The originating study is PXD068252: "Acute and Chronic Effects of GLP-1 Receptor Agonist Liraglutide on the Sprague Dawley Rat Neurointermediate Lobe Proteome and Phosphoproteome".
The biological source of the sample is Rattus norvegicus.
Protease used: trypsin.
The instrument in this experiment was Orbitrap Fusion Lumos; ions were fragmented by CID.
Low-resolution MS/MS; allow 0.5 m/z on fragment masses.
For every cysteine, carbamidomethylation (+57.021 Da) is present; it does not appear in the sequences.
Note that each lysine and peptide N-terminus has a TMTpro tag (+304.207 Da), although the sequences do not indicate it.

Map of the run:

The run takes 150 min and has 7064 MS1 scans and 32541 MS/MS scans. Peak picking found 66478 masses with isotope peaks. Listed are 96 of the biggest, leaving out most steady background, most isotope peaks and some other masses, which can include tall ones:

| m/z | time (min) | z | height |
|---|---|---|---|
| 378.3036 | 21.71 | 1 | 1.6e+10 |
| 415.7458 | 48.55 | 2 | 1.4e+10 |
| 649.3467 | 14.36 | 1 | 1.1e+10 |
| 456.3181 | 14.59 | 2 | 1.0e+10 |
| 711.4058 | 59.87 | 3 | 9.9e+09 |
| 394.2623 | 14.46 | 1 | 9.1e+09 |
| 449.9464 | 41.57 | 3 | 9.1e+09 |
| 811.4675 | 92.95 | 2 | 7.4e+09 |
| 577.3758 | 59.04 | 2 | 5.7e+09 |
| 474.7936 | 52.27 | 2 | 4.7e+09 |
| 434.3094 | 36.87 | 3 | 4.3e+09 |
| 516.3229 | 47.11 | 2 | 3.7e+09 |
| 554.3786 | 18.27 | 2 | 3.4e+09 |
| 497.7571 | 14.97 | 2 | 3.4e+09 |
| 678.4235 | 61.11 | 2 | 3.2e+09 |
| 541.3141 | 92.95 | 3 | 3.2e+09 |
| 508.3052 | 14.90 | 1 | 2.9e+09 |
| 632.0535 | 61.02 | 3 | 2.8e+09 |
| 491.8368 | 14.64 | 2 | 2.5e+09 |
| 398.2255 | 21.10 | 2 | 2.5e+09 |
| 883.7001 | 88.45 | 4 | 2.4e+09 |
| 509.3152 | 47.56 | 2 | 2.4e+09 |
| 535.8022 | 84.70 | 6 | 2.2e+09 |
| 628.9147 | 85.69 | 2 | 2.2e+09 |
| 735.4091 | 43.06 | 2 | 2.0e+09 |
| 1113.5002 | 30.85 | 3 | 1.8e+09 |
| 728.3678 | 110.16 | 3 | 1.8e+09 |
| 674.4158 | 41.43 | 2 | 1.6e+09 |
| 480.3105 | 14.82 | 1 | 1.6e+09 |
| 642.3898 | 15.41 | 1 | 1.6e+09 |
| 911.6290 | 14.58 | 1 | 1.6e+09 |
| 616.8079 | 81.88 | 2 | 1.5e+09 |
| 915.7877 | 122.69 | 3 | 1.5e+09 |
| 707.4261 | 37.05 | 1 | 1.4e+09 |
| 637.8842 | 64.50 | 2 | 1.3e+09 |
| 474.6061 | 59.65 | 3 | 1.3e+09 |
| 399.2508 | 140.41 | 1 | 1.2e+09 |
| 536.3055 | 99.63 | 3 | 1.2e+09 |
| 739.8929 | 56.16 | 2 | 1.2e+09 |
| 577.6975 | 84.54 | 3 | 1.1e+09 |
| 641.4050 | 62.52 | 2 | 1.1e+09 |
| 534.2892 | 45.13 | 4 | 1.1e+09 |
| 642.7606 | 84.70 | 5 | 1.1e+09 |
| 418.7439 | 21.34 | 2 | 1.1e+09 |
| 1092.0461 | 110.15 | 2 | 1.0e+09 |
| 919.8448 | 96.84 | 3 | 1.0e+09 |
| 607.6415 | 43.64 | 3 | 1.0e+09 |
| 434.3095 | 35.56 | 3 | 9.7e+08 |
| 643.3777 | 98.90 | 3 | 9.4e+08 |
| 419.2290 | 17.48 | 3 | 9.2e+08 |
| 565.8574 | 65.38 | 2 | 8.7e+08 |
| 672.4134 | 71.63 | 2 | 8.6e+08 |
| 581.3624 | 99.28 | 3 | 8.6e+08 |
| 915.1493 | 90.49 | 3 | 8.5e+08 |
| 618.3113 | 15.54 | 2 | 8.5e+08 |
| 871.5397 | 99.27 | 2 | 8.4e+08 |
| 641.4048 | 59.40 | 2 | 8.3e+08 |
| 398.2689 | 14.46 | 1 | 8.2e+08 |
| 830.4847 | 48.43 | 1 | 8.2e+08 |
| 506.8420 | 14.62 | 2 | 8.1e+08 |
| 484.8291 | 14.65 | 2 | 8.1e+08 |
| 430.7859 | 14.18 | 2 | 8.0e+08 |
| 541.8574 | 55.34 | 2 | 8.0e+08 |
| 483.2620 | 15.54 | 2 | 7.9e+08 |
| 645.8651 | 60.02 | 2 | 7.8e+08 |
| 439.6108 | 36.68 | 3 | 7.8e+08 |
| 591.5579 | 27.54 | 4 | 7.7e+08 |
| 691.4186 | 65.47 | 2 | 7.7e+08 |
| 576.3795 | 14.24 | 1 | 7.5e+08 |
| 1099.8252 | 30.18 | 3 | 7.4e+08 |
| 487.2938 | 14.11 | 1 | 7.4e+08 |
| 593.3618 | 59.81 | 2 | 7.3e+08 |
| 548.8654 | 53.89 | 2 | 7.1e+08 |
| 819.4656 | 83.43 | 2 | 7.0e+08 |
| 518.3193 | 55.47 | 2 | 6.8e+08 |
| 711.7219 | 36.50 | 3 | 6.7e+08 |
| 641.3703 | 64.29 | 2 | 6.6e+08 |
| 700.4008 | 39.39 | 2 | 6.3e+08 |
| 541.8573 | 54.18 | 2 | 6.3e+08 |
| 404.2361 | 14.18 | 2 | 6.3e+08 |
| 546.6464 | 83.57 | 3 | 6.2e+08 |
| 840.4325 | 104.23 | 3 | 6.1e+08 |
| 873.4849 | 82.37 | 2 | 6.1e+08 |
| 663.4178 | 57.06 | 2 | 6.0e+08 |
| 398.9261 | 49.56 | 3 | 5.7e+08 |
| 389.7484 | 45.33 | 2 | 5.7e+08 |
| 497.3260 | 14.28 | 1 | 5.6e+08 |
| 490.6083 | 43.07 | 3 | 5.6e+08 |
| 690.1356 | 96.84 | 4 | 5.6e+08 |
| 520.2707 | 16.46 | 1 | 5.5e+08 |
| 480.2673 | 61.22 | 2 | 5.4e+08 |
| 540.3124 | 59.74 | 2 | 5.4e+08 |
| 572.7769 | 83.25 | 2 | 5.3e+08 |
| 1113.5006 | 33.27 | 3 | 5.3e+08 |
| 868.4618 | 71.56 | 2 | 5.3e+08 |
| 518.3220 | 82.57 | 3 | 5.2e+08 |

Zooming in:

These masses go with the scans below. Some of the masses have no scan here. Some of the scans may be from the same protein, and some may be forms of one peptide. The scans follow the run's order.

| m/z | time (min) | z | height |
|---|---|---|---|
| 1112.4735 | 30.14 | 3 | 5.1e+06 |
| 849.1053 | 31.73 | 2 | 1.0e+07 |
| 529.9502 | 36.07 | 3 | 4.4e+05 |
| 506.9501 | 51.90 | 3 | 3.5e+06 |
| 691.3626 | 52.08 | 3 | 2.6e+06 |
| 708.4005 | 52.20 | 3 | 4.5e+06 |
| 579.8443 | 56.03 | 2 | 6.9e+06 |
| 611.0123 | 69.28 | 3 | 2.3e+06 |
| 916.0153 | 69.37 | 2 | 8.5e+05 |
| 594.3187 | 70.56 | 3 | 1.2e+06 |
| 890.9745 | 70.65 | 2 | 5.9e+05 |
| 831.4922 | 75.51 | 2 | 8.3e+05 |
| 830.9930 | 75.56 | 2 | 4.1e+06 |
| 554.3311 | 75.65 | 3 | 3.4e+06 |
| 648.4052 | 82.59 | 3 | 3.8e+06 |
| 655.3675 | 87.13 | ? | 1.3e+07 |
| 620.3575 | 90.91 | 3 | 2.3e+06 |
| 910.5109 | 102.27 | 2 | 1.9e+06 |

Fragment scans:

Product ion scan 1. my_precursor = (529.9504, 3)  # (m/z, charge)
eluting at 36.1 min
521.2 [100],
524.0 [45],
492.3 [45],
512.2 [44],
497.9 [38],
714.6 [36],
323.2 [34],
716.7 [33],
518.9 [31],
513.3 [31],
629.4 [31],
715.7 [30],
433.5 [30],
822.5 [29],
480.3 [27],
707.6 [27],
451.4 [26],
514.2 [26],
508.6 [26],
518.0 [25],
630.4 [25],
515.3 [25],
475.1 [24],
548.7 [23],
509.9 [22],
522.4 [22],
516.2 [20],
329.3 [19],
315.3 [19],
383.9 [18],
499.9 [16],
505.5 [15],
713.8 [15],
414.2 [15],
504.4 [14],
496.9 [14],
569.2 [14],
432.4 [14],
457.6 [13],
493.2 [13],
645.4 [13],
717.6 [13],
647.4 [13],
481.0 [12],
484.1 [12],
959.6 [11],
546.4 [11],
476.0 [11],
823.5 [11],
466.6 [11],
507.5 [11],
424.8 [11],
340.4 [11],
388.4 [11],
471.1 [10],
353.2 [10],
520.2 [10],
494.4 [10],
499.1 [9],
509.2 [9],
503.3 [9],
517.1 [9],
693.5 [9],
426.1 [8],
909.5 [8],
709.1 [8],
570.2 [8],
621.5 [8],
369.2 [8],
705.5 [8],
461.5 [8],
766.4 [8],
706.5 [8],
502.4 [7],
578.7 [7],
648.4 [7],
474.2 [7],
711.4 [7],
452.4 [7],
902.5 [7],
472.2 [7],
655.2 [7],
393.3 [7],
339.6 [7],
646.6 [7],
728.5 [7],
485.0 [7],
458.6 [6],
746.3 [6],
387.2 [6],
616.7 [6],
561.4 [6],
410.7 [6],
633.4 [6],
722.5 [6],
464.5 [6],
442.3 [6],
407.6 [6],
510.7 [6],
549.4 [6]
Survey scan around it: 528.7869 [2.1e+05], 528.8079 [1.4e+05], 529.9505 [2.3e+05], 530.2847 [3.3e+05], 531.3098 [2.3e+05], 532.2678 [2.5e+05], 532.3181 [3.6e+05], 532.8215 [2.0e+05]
Potential peptides:
#1 QIFEHHYPGR, probability 0.99
Source protein: Asparagine synthetase [glutamine-hydrolyzing] (Asns, P49088)
Identified fragments:
mz,ion
524.0,parent-H2O+++
492.3,y4
629.4,y5
433.5,b1
822.5,b4
480.3,b5++
707.6,b9++
329.3,y3
315.3,y5++
383.9,y6++
493.2,y4 13C
959.6,b5
546.4,b2
823.5,b4 13C
693.5,b3
766.4,y6

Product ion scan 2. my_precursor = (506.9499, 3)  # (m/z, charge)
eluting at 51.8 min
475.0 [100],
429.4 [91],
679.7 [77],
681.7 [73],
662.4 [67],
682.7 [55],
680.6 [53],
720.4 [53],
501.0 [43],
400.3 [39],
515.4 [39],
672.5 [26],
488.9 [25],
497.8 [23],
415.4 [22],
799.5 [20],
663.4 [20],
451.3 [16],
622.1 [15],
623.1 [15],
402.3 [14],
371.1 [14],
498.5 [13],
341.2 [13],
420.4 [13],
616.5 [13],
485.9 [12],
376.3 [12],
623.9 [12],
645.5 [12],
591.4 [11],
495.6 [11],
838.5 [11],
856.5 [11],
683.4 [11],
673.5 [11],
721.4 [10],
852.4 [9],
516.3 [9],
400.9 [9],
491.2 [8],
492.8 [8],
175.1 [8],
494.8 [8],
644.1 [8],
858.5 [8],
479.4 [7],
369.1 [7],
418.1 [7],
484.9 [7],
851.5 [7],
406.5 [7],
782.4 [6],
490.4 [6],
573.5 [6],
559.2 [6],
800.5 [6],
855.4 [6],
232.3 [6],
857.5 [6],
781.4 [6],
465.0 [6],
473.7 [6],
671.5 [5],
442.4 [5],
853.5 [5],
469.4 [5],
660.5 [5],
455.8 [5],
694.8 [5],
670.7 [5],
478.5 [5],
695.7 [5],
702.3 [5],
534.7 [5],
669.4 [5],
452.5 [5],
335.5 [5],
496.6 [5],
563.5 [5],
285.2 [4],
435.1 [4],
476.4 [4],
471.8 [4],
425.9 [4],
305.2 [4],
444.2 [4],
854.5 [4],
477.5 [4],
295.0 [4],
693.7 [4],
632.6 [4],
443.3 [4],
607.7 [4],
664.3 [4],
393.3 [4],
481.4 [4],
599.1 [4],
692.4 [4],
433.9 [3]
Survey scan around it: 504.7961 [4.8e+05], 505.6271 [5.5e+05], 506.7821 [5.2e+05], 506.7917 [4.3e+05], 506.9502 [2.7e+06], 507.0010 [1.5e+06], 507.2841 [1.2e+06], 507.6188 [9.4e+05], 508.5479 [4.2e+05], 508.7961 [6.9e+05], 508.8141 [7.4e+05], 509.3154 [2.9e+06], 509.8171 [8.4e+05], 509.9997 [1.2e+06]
Potential peptides:
#1 AQSEHFINLR, probability 0.99
Source protein: Calpain-1 catalytic subunit (Capn1, P97571)
Identified fragments:
mz,ion
429.4,b5++
662.4,y5
720.4,b4
501.0,parent-H2O+++
400.3,y6++
515.4,y4
799.5,y6
663.4,y5 13C
402.3,y3
420.4,b5-H2O++
616.5,b8++
376.3,b1
591.4,b3
721.4,b4 13C
516.3,y4 13C
175.1,y1
800.5,y6 13C
476.4,a2

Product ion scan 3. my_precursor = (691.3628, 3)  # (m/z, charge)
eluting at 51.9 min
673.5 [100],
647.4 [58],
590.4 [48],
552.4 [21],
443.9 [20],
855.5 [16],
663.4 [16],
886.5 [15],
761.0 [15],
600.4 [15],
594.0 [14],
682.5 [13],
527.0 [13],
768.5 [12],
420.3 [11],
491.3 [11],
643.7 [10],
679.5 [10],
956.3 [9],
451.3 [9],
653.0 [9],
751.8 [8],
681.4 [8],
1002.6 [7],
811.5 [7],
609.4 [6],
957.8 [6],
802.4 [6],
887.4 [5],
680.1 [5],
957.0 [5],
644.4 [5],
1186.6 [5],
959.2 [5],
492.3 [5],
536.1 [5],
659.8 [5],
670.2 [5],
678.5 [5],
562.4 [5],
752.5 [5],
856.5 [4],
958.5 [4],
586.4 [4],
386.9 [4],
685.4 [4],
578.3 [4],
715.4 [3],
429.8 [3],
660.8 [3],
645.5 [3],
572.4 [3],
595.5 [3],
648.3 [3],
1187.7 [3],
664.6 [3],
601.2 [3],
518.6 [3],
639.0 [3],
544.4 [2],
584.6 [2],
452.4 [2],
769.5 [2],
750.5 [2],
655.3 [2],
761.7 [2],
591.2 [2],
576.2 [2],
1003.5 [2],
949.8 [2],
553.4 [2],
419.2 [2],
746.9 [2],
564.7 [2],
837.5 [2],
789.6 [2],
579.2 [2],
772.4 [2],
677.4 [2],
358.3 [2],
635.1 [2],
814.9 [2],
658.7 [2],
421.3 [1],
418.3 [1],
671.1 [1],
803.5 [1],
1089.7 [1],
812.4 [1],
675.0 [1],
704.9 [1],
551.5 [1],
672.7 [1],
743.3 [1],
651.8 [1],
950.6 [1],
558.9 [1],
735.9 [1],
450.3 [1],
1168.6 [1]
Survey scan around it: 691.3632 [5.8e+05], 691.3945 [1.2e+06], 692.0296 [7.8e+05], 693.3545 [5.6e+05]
Potential peptides:
#1 LCHGNPSFSSETK, probability 0.99
Source protein: Murinoglobulin-1 (Mug1, Q03626) (or a close relative)
Identified fragments:
mz,ion
552.4,y2
443.9,b5++
855.5,y5
663.4,y3-H2O
886.5,b5
761.0,b11++
600.4,b8-H2O++
594.0,y8++
527.0,b7-H2O++
768.5,y4
643.7,b9-H2O++
679.5,y10++
451.3,y1
653.0,b9++
751.8,b11-H2O++
681.4,y3
1002.6,y6
811.5,b12++
609.4,b8++
887.4,b5 13C
1186.6,y8
856.5,y5 13C
578.3,b2
715.4,b3
1187.7,y8 13C
664.6,y3-H2O 13C
452.4,y1 13C
769.5,y4 13C
750.5,y4-H2O
1003.5,y6 13C
553.4,y2 13C
579.2,b2 13C

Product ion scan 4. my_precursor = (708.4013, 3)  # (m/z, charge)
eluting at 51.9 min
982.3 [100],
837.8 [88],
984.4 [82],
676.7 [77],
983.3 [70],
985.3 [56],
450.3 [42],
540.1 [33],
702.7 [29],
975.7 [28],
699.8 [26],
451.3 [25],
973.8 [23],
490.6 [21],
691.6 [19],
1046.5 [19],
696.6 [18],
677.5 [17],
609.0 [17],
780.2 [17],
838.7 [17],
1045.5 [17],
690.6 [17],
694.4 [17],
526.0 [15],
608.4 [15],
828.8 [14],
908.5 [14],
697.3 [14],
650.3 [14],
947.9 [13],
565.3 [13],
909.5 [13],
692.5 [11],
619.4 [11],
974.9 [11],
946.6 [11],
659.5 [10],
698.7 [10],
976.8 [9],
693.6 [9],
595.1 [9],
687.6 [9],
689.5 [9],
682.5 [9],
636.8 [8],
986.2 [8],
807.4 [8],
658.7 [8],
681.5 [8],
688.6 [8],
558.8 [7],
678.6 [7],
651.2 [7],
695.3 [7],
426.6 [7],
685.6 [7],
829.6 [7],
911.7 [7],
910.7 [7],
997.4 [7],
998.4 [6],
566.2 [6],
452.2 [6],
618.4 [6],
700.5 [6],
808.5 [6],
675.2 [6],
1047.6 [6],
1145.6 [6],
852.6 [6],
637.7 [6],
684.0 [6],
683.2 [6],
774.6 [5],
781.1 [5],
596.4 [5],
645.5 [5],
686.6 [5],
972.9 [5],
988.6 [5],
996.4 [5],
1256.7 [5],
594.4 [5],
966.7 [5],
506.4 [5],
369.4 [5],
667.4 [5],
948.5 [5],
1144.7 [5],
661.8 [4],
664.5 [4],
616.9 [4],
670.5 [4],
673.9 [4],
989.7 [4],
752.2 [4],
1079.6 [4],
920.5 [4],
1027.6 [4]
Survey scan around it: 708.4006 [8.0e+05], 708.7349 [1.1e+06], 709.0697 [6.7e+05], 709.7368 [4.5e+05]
Potential peptides:
#1 KNQVHTLEDFQR, probability 0.99
Source protein: 3-hydroxyacyl-CoA dehydrogenase type-2 (Hsd17b10, O70351)
Identified fragments:
mz,ion
837.8,b9++
450.3,y3
540.1,b4++
702.7,parent-H2O+++
490.6,b3++
780.2,b8++
1045.5,y8
694.4,y5
608.4,b5++
908.5,y7
565.3,y4
636.8,y10++
807.4,y6
695.3,y5 13C
566.2,y4 13C
1144.7,y9

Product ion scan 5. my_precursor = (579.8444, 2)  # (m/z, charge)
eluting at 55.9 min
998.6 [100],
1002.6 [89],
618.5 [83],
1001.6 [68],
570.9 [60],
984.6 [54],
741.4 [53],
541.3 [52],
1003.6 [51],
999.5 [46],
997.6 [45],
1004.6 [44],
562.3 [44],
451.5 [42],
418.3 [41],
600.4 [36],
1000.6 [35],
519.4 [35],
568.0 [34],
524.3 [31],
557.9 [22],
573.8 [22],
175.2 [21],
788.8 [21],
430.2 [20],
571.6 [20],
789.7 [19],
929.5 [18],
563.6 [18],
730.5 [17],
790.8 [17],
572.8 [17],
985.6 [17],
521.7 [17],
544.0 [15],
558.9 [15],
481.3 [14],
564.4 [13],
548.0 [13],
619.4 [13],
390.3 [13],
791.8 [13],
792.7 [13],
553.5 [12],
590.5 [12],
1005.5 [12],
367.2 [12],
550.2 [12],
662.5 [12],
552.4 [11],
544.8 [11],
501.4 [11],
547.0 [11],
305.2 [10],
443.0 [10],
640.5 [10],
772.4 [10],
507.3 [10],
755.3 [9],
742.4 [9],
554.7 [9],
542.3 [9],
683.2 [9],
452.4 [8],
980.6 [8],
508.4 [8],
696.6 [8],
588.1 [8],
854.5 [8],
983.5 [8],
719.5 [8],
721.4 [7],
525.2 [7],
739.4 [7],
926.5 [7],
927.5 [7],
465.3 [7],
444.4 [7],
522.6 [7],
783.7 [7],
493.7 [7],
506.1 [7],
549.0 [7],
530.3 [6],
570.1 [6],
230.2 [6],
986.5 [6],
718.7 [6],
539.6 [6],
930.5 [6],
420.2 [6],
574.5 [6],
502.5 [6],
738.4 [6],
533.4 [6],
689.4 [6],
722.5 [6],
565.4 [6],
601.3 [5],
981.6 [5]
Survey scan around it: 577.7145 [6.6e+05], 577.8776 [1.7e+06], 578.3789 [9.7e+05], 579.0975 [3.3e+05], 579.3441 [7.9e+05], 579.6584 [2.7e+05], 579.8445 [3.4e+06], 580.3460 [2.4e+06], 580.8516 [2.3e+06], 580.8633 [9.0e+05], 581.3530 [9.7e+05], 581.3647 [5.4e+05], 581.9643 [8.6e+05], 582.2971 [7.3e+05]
Potential peptides:
#1 LTVPGPDR, probability 0.98
Source protein: NAD(+) hydrolase SARM1 (Sarm1, D3ZUM2)
Identified fragments:
mz,ion
618.5,b3
570.9,parent-H2O++
984.6,b7
741.4,y7
541.3,y5
418.3,b1
600.4,b3-H2O
519.4,b2
175.2,y1
985.6,b7 13C
619.4,b3 13C
390.3,a1
590.5,a3
501.4,b2-H2O
640.5,y6
772.4,b5
742.4,y7 13C
542.3,y5 13C
601.3,b3-H2O 13C

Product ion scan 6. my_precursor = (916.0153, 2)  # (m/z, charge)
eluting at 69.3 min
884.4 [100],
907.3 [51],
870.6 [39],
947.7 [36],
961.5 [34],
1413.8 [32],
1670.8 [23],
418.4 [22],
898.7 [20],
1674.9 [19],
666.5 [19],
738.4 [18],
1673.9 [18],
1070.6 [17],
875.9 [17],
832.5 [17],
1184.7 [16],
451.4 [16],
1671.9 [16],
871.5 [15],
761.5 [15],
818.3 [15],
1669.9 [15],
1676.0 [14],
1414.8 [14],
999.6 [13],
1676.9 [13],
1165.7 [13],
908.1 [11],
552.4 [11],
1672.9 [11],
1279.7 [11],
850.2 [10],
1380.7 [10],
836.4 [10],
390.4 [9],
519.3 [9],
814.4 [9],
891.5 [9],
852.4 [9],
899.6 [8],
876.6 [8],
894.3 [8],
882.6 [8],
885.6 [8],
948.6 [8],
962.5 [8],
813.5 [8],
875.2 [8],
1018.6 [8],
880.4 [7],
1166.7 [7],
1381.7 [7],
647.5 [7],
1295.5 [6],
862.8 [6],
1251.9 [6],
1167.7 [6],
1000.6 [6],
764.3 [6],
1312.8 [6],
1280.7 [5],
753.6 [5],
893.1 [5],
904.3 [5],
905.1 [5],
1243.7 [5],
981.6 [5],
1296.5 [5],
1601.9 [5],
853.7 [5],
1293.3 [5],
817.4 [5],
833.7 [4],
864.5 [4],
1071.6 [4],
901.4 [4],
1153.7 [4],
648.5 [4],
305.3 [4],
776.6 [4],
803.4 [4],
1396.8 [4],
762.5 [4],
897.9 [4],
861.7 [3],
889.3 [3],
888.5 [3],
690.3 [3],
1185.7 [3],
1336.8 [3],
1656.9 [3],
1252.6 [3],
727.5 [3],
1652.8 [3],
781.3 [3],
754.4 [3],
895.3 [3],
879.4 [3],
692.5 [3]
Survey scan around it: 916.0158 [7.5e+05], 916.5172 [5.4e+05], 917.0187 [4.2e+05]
Potential peptides:
#1 ITQNAEGFNTK, probability 0.99
Source protein: Phospholipid-transporting ATPase (Atp8a2, A0A8I5ZQP3)
Identified fragments:
mz,ion
907.3,parent-H2O++
870.6,y5
961.5,b6
1413.8,y10
418.4,b1
666.5,y3
1070.6,y7
832.5,b5
1184.7,y8
451.4,y1
871.5,y5 13C
761.5,b4
1414.8,y10 13C
999.6,y6
1165.7,b8
552.4,y2
1279.7,b9
1380.7,b10
390.4,a1
519.3,b2
814.4,b5-H2O
852.4,y5-H2O
962.5,b6 13C
813.5,y4
1018.6,b7
1381.7,b10 13C
647.5,b3
1312.8,y9
1280.7,b9 13C
981.6,y6-H2O
833.7,b5 13C
1071.6,y7 13C
1396.8,y10-NH3
762.5,b4 13C
1185.7,y8 13C

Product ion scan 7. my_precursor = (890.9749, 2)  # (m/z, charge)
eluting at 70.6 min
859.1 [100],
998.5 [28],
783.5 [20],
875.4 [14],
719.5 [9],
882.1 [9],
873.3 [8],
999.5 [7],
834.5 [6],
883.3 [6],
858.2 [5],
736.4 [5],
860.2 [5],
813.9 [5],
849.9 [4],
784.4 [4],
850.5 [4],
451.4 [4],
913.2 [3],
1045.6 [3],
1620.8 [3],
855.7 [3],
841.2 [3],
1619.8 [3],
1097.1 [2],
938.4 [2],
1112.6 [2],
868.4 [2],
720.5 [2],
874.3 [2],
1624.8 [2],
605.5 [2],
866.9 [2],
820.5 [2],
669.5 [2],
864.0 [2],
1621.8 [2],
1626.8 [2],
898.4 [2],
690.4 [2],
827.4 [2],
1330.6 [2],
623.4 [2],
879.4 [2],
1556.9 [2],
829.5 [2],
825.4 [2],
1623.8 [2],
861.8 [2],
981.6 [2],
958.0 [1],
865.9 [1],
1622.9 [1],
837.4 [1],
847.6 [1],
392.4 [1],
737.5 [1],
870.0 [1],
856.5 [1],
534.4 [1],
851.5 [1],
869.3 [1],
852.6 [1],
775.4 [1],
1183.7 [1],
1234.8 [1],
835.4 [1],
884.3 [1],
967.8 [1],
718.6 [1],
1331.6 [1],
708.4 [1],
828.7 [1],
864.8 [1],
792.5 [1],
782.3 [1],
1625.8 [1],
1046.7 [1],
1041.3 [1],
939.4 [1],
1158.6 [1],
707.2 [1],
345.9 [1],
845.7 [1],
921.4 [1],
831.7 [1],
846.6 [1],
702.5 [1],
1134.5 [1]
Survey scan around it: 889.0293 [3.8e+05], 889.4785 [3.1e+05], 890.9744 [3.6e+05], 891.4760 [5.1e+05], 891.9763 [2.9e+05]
Potential peptides:
#1 SSGSLFN[Deamidated]NAM[Oxidation]K, probability 0.98
Source protein: Murinoglobulin-1 (Mug1, Q03626) (or a close relative)
Identified fragments:
mz,ion
998.5,b7
783.5,y4
882.1,parent-H2O++
999.5,b7 13C
736.4,b5
784.4,y4 13C
1045.6,y6
1112.6,b8
605.5,b4-H2O
737.5,b5 13C
1046.7,y6 13C

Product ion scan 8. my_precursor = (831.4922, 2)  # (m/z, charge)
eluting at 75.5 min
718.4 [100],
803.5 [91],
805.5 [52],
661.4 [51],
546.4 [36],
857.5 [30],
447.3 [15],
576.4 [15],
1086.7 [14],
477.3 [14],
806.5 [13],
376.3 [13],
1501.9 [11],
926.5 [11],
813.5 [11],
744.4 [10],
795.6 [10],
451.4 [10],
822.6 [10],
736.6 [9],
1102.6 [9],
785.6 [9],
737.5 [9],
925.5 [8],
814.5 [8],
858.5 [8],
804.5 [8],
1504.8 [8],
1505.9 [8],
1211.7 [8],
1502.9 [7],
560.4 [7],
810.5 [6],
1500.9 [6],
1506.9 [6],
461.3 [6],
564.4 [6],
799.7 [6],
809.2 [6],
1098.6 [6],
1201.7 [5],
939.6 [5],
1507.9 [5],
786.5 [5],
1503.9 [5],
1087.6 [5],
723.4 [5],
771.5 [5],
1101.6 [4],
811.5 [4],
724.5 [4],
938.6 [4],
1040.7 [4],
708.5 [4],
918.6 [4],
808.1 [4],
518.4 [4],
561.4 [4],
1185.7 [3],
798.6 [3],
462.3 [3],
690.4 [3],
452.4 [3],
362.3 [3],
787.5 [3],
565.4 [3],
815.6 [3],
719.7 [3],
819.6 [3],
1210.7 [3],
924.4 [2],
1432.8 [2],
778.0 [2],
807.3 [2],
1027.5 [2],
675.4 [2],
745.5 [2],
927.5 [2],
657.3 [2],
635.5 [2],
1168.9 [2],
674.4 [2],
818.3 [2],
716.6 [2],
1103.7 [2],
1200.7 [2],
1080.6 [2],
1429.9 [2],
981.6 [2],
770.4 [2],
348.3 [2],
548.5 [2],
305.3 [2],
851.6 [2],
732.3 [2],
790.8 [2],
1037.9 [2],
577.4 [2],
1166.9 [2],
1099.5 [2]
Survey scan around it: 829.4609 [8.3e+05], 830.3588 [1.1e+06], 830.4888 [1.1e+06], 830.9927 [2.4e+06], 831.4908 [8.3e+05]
Potential peptides:
#1 GVVYSDTALK at M+1, probability 0.99
Source protein: Death domain-containing membrane protein NRADD (Nradd, Q8K5A9)
Identified fragments:
mz,ion
718.4,y4-H2O
546.4,y2-H2O
451.4,y1
736.6,y4
925.5,b6
560.4,b3
810.5,b5
461.3,b2
564.4,y2
723.4,b4
1101.6,y7
938.6,y6
452.4,y1 13C
362.3,b1
565.4,y2 13C
1210.7,b9
635.5,y3

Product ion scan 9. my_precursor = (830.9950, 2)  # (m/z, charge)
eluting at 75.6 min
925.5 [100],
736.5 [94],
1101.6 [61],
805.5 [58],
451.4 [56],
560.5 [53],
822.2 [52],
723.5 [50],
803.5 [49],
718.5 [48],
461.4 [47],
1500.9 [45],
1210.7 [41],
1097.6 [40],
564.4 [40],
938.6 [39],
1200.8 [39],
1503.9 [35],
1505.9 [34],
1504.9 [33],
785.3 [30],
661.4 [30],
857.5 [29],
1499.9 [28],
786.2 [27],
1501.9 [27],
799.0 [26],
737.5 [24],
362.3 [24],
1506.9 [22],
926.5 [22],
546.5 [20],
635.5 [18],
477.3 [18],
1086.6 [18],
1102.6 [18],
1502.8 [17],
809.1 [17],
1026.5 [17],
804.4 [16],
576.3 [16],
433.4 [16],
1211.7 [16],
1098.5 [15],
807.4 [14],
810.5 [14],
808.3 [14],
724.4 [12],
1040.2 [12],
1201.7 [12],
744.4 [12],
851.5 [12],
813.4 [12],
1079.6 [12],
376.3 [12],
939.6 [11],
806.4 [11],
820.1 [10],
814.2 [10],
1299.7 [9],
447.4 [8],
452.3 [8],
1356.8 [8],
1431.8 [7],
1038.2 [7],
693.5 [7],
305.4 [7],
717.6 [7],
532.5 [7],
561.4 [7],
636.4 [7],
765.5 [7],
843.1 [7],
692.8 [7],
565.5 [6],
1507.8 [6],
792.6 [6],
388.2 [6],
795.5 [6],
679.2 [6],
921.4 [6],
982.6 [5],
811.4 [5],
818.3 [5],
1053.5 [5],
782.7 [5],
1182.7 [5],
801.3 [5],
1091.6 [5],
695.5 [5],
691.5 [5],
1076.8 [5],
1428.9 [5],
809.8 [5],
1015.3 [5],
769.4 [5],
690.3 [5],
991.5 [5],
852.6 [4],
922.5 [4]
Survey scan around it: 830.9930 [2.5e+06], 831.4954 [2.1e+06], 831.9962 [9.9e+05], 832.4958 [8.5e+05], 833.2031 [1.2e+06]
Potential peptides:
#1 GVVYSDTALK, probability 0.99
Source protein: Death domain-containing membrane protein NRADD (Nradd, Q8K5A9)
Identified fragments:
mz,ion
925.5,b6
736.5,y4
1101.6,y7
451.4,y1
560.5,b3
822.2,parent-H2O++
723.5,b4
718.5,y4-H2O
461.4,b2
1210.7,b9
1097.6,b8
564.4,y2
938.6,y6
1200.8,y8
737.5,y4 13C
362.3,b1
926.5,b6 13C
546.5,y2-H2O
635.5,y3
1102.6,y7 13C
1026.5,b7
433.4,a2 or y1-H2O
1211.7,b9 13C
1098.5,b8 13C
810.5,b5
724.4,b4 13C
1201.7,y8 13C
851.5,y5
1079.6,b8-H2O
939.6,y6 13C
1299.7,y9
452.3,y1 13C
532.5,a3
561.4,b3 13C
636.4,y3 13C
565.5,y2 13C
792.6,b5-H2O
811.4,b5 13C
695.5,a4
852.6,y5 13C

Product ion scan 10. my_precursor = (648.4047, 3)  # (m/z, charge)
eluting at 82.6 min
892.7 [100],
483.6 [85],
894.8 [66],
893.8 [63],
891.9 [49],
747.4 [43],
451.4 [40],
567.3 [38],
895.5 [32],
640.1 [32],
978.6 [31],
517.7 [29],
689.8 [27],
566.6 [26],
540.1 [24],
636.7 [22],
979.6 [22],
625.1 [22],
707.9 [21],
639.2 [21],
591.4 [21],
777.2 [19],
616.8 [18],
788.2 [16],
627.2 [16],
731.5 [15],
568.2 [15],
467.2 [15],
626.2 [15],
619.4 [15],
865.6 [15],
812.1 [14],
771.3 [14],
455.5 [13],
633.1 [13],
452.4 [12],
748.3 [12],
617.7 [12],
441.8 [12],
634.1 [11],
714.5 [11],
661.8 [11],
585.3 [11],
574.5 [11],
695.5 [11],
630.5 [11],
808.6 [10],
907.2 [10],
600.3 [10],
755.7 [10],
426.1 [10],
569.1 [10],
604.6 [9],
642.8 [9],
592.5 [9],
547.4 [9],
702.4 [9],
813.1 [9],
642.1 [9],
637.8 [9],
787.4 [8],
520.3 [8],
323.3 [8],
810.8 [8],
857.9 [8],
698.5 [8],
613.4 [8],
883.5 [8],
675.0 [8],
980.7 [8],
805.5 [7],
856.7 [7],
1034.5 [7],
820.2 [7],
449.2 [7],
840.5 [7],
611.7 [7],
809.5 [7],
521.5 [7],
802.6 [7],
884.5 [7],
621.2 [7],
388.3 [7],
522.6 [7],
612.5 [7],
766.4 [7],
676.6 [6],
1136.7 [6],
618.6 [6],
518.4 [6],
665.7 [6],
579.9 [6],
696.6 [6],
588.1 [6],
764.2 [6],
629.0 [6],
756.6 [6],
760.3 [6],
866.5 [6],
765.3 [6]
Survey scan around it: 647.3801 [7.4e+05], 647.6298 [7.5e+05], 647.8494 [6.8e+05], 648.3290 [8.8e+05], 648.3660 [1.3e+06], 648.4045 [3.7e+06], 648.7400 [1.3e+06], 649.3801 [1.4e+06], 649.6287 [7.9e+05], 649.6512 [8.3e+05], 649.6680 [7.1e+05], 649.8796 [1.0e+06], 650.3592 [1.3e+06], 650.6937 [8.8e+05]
Potential peptides:
#1 KLDLGLEDK, probability 0.99
Source protein: DNA repair protein XRCC1 (Xrcc1, Q9ESZ0)
Identified fragments:
mz,ion
483.6,b3++
747.4,b8++
451.4,y1
978.6,y6
689.8,b7++
540.1,b4++
979.6,y6 13C
625.1,b6++
865.6,y5
452.4,y1 13C
695.5,y3
808.6,y4
426.1,b2++
642.8,parent-H2O+++
547.4,y7++
809.5,y4 13C
696.6,y3 13C
866.5,y5 13C

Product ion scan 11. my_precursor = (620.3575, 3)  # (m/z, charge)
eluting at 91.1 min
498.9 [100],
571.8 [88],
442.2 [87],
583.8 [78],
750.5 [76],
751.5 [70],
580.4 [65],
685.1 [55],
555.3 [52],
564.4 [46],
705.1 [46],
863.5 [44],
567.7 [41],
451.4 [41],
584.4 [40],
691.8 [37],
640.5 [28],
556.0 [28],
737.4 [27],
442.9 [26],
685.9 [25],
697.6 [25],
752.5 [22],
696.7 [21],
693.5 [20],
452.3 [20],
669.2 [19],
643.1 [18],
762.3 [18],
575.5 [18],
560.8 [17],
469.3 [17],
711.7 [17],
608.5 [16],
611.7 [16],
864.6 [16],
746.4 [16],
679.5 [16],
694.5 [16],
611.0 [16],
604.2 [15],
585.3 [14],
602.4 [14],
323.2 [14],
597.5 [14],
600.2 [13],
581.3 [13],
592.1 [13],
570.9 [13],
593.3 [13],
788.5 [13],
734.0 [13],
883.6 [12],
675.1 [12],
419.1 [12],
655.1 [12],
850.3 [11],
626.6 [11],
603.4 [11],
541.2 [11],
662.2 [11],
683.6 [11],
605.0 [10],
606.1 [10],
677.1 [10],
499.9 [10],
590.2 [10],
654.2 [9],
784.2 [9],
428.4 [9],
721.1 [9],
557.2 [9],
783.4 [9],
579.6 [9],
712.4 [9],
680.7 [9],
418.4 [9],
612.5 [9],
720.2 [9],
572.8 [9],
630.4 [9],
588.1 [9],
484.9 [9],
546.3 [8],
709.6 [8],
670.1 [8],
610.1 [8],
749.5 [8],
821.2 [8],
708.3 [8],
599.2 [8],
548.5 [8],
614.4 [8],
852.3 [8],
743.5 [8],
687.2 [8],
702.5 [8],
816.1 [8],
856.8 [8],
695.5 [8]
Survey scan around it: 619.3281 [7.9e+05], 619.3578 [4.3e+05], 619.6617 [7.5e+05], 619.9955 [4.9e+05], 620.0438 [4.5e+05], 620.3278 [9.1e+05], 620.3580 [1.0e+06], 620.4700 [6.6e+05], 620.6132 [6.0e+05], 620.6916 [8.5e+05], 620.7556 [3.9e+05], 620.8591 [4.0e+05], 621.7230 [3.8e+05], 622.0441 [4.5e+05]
Potential peptides:
#1 DYYHILGIEK, probability 0.99
Source protein: DnaJ (Hsp40) homolog, subfamily B, member 4 (Dnajb4, A0A9K3Y755)
Identified fragments:
mz,ion
498.9,b5++
442.2,b4++
583.8,b7++
750.5,y4
580.4,y2
555.3,b6++ or a2
705.1,b9++
863.5,y5
451.4,y1
640.5,b8++
693.5,y3
864.6,y5 13C
746.4,b3
581.3,y2 13C
548.5,y7-H2O++
614.4,parent-H2O+++

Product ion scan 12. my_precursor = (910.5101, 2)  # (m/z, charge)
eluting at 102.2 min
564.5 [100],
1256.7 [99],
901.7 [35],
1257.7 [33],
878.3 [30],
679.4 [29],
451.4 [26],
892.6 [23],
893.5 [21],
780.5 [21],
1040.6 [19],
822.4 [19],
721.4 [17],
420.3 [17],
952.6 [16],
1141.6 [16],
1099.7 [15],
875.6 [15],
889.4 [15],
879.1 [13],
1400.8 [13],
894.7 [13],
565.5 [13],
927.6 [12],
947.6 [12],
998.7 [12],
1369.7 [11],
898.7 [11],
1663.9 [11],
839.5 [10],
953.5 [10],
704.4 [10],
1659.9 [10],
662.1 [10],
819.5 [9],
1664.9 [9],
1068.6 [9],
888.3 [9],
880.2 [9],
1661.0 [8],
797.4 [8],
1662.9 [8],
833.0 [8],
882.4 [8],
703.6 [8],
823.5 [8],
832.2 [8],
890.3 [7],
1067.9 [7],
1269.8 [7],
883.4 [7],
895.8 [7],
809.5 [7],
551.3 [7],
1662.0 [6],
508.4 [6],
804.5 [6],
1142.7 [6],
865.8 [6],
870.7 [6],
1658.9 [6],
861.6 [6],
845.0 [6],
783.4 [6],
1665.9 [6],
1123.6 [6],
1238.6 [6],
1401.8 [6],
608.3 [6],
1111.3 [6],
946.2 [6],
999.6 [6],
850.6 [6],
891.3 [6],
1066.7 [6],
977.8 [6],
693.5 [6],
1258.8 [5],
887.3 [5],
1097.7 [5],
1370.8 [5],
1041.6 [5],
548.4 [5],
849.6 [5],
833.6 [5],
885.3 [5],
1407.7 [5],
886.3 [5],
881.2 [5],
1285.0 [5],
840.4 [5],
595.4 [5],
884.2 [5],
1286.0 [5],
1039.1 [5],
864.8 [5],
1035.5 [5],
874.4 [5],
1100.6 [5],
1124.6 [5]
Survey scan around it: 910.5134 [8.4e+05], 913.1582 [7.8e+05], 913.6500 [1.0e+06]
Potential peptides:
#1 DMGLTAFTN[Deamidated]LK, probability 0.99
Source protein: Murinoglobulin-1 (Mug1, Q03626) (or a close relative)
Identified fragments:
mz,ion
564.5,y2
1256.7,b9
901.7,parent-H2O++
1257.7,b9 13C
679.4,y3
451.4,y1
893.5,b6
780.5,y4
1040.6,b7
822.4,b5
721.4,b4
420.3,b1
1141.6,b8
1099.7,y7
875.6,b6-H2O
1400.8,y10
894.7,b6 13C
565.5,y2 13C
927.6,y5
998.7,y6
1369.7,b10
704.4,b4-NH3
823.5,b5 13C
1269.8,y9
551.3,b2
804.5,b5-H2O
1142.7,b8 13C
1123.6,b8-H2O
1238.6,b9-H2O
1401.8,y10 13C
608.3,b3
999.6,y6 13C
693.5,a4
1370.8,b10 13C
1041.6,b7 13C
1100.6,y7 13C
1124.6,b8-H2O 13C

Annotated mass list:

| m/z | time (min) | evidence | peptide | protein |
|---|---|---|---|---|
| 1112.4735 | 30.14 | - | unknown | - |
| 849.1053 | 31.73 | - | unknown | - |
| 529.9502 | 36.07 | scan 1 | QIFEHHYPGR | Asns |
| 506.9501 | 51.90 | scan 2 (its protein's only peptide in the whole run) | AQSEHFINLR | Capn1 (rests on one peptide) |
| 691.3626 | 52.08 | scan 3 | LCHGNPSFSSETK | Mug1 (or a close relative) |
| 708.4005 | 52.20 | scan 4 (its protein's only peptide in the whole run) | KNQVHTLEDFQR | Hsd17b10 (rests on one peptide) |
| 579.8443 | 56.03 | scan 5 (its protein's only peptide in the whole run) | LTVPGPDR | Sarm1 (rests on one peptide) |
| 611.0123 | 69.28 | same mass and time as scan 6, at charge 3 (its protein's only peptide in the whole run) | ITQNAEGFNTK | Atp8a2 (rests on one peptide) |
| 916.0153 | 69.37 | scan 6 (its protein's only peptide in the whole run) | ITQNAEGFNTK | Atp8a2 (rests on one peptide) |
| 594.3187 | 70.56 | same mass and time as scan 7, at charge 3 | SSGSLFN[Deamidated]NAM[Oxidation]K | Mug1 (or a close relative) |
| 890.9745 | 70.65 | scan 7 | SSGSLFN[Deamidated]NAM[Oxidation]K | Mug1 (or a close relative) |
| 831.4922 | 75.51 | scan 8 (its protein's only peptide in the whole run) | GVVYSDTALK at M+1 | Nradd (rests on one peptide) |
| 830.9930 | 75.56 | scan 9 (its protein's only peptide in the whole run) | GVVYSDTALK | Nradd (rests on one peptide) |
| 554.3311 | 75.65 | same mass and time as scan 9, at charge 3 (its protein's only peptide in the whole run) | GVVYSDTALK | Nradd (rests on one peptide) |
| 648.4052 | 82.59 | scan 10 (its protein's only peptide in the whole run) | KLDLGLEDK | Xrcc1 (rests on one peptide) |
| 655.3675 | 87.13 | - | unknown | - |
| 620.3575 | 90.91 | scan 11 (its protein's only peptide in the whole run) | DYYHILGIEK | Dnajb4 (rests on one peptide) |
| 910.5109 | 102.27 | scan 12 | DMGLTAFTN[Deamidated]LK | Mug1 (or a close relative) |

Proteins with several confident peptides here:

- Scans 3, 7 and 12: 3 peptides of Murinoglobulin-1 (Mug1, Q03626). These scans cover residues 268-280, 672-682 and 1095-1105 of its 1487 residues. Each could also come from a close relative.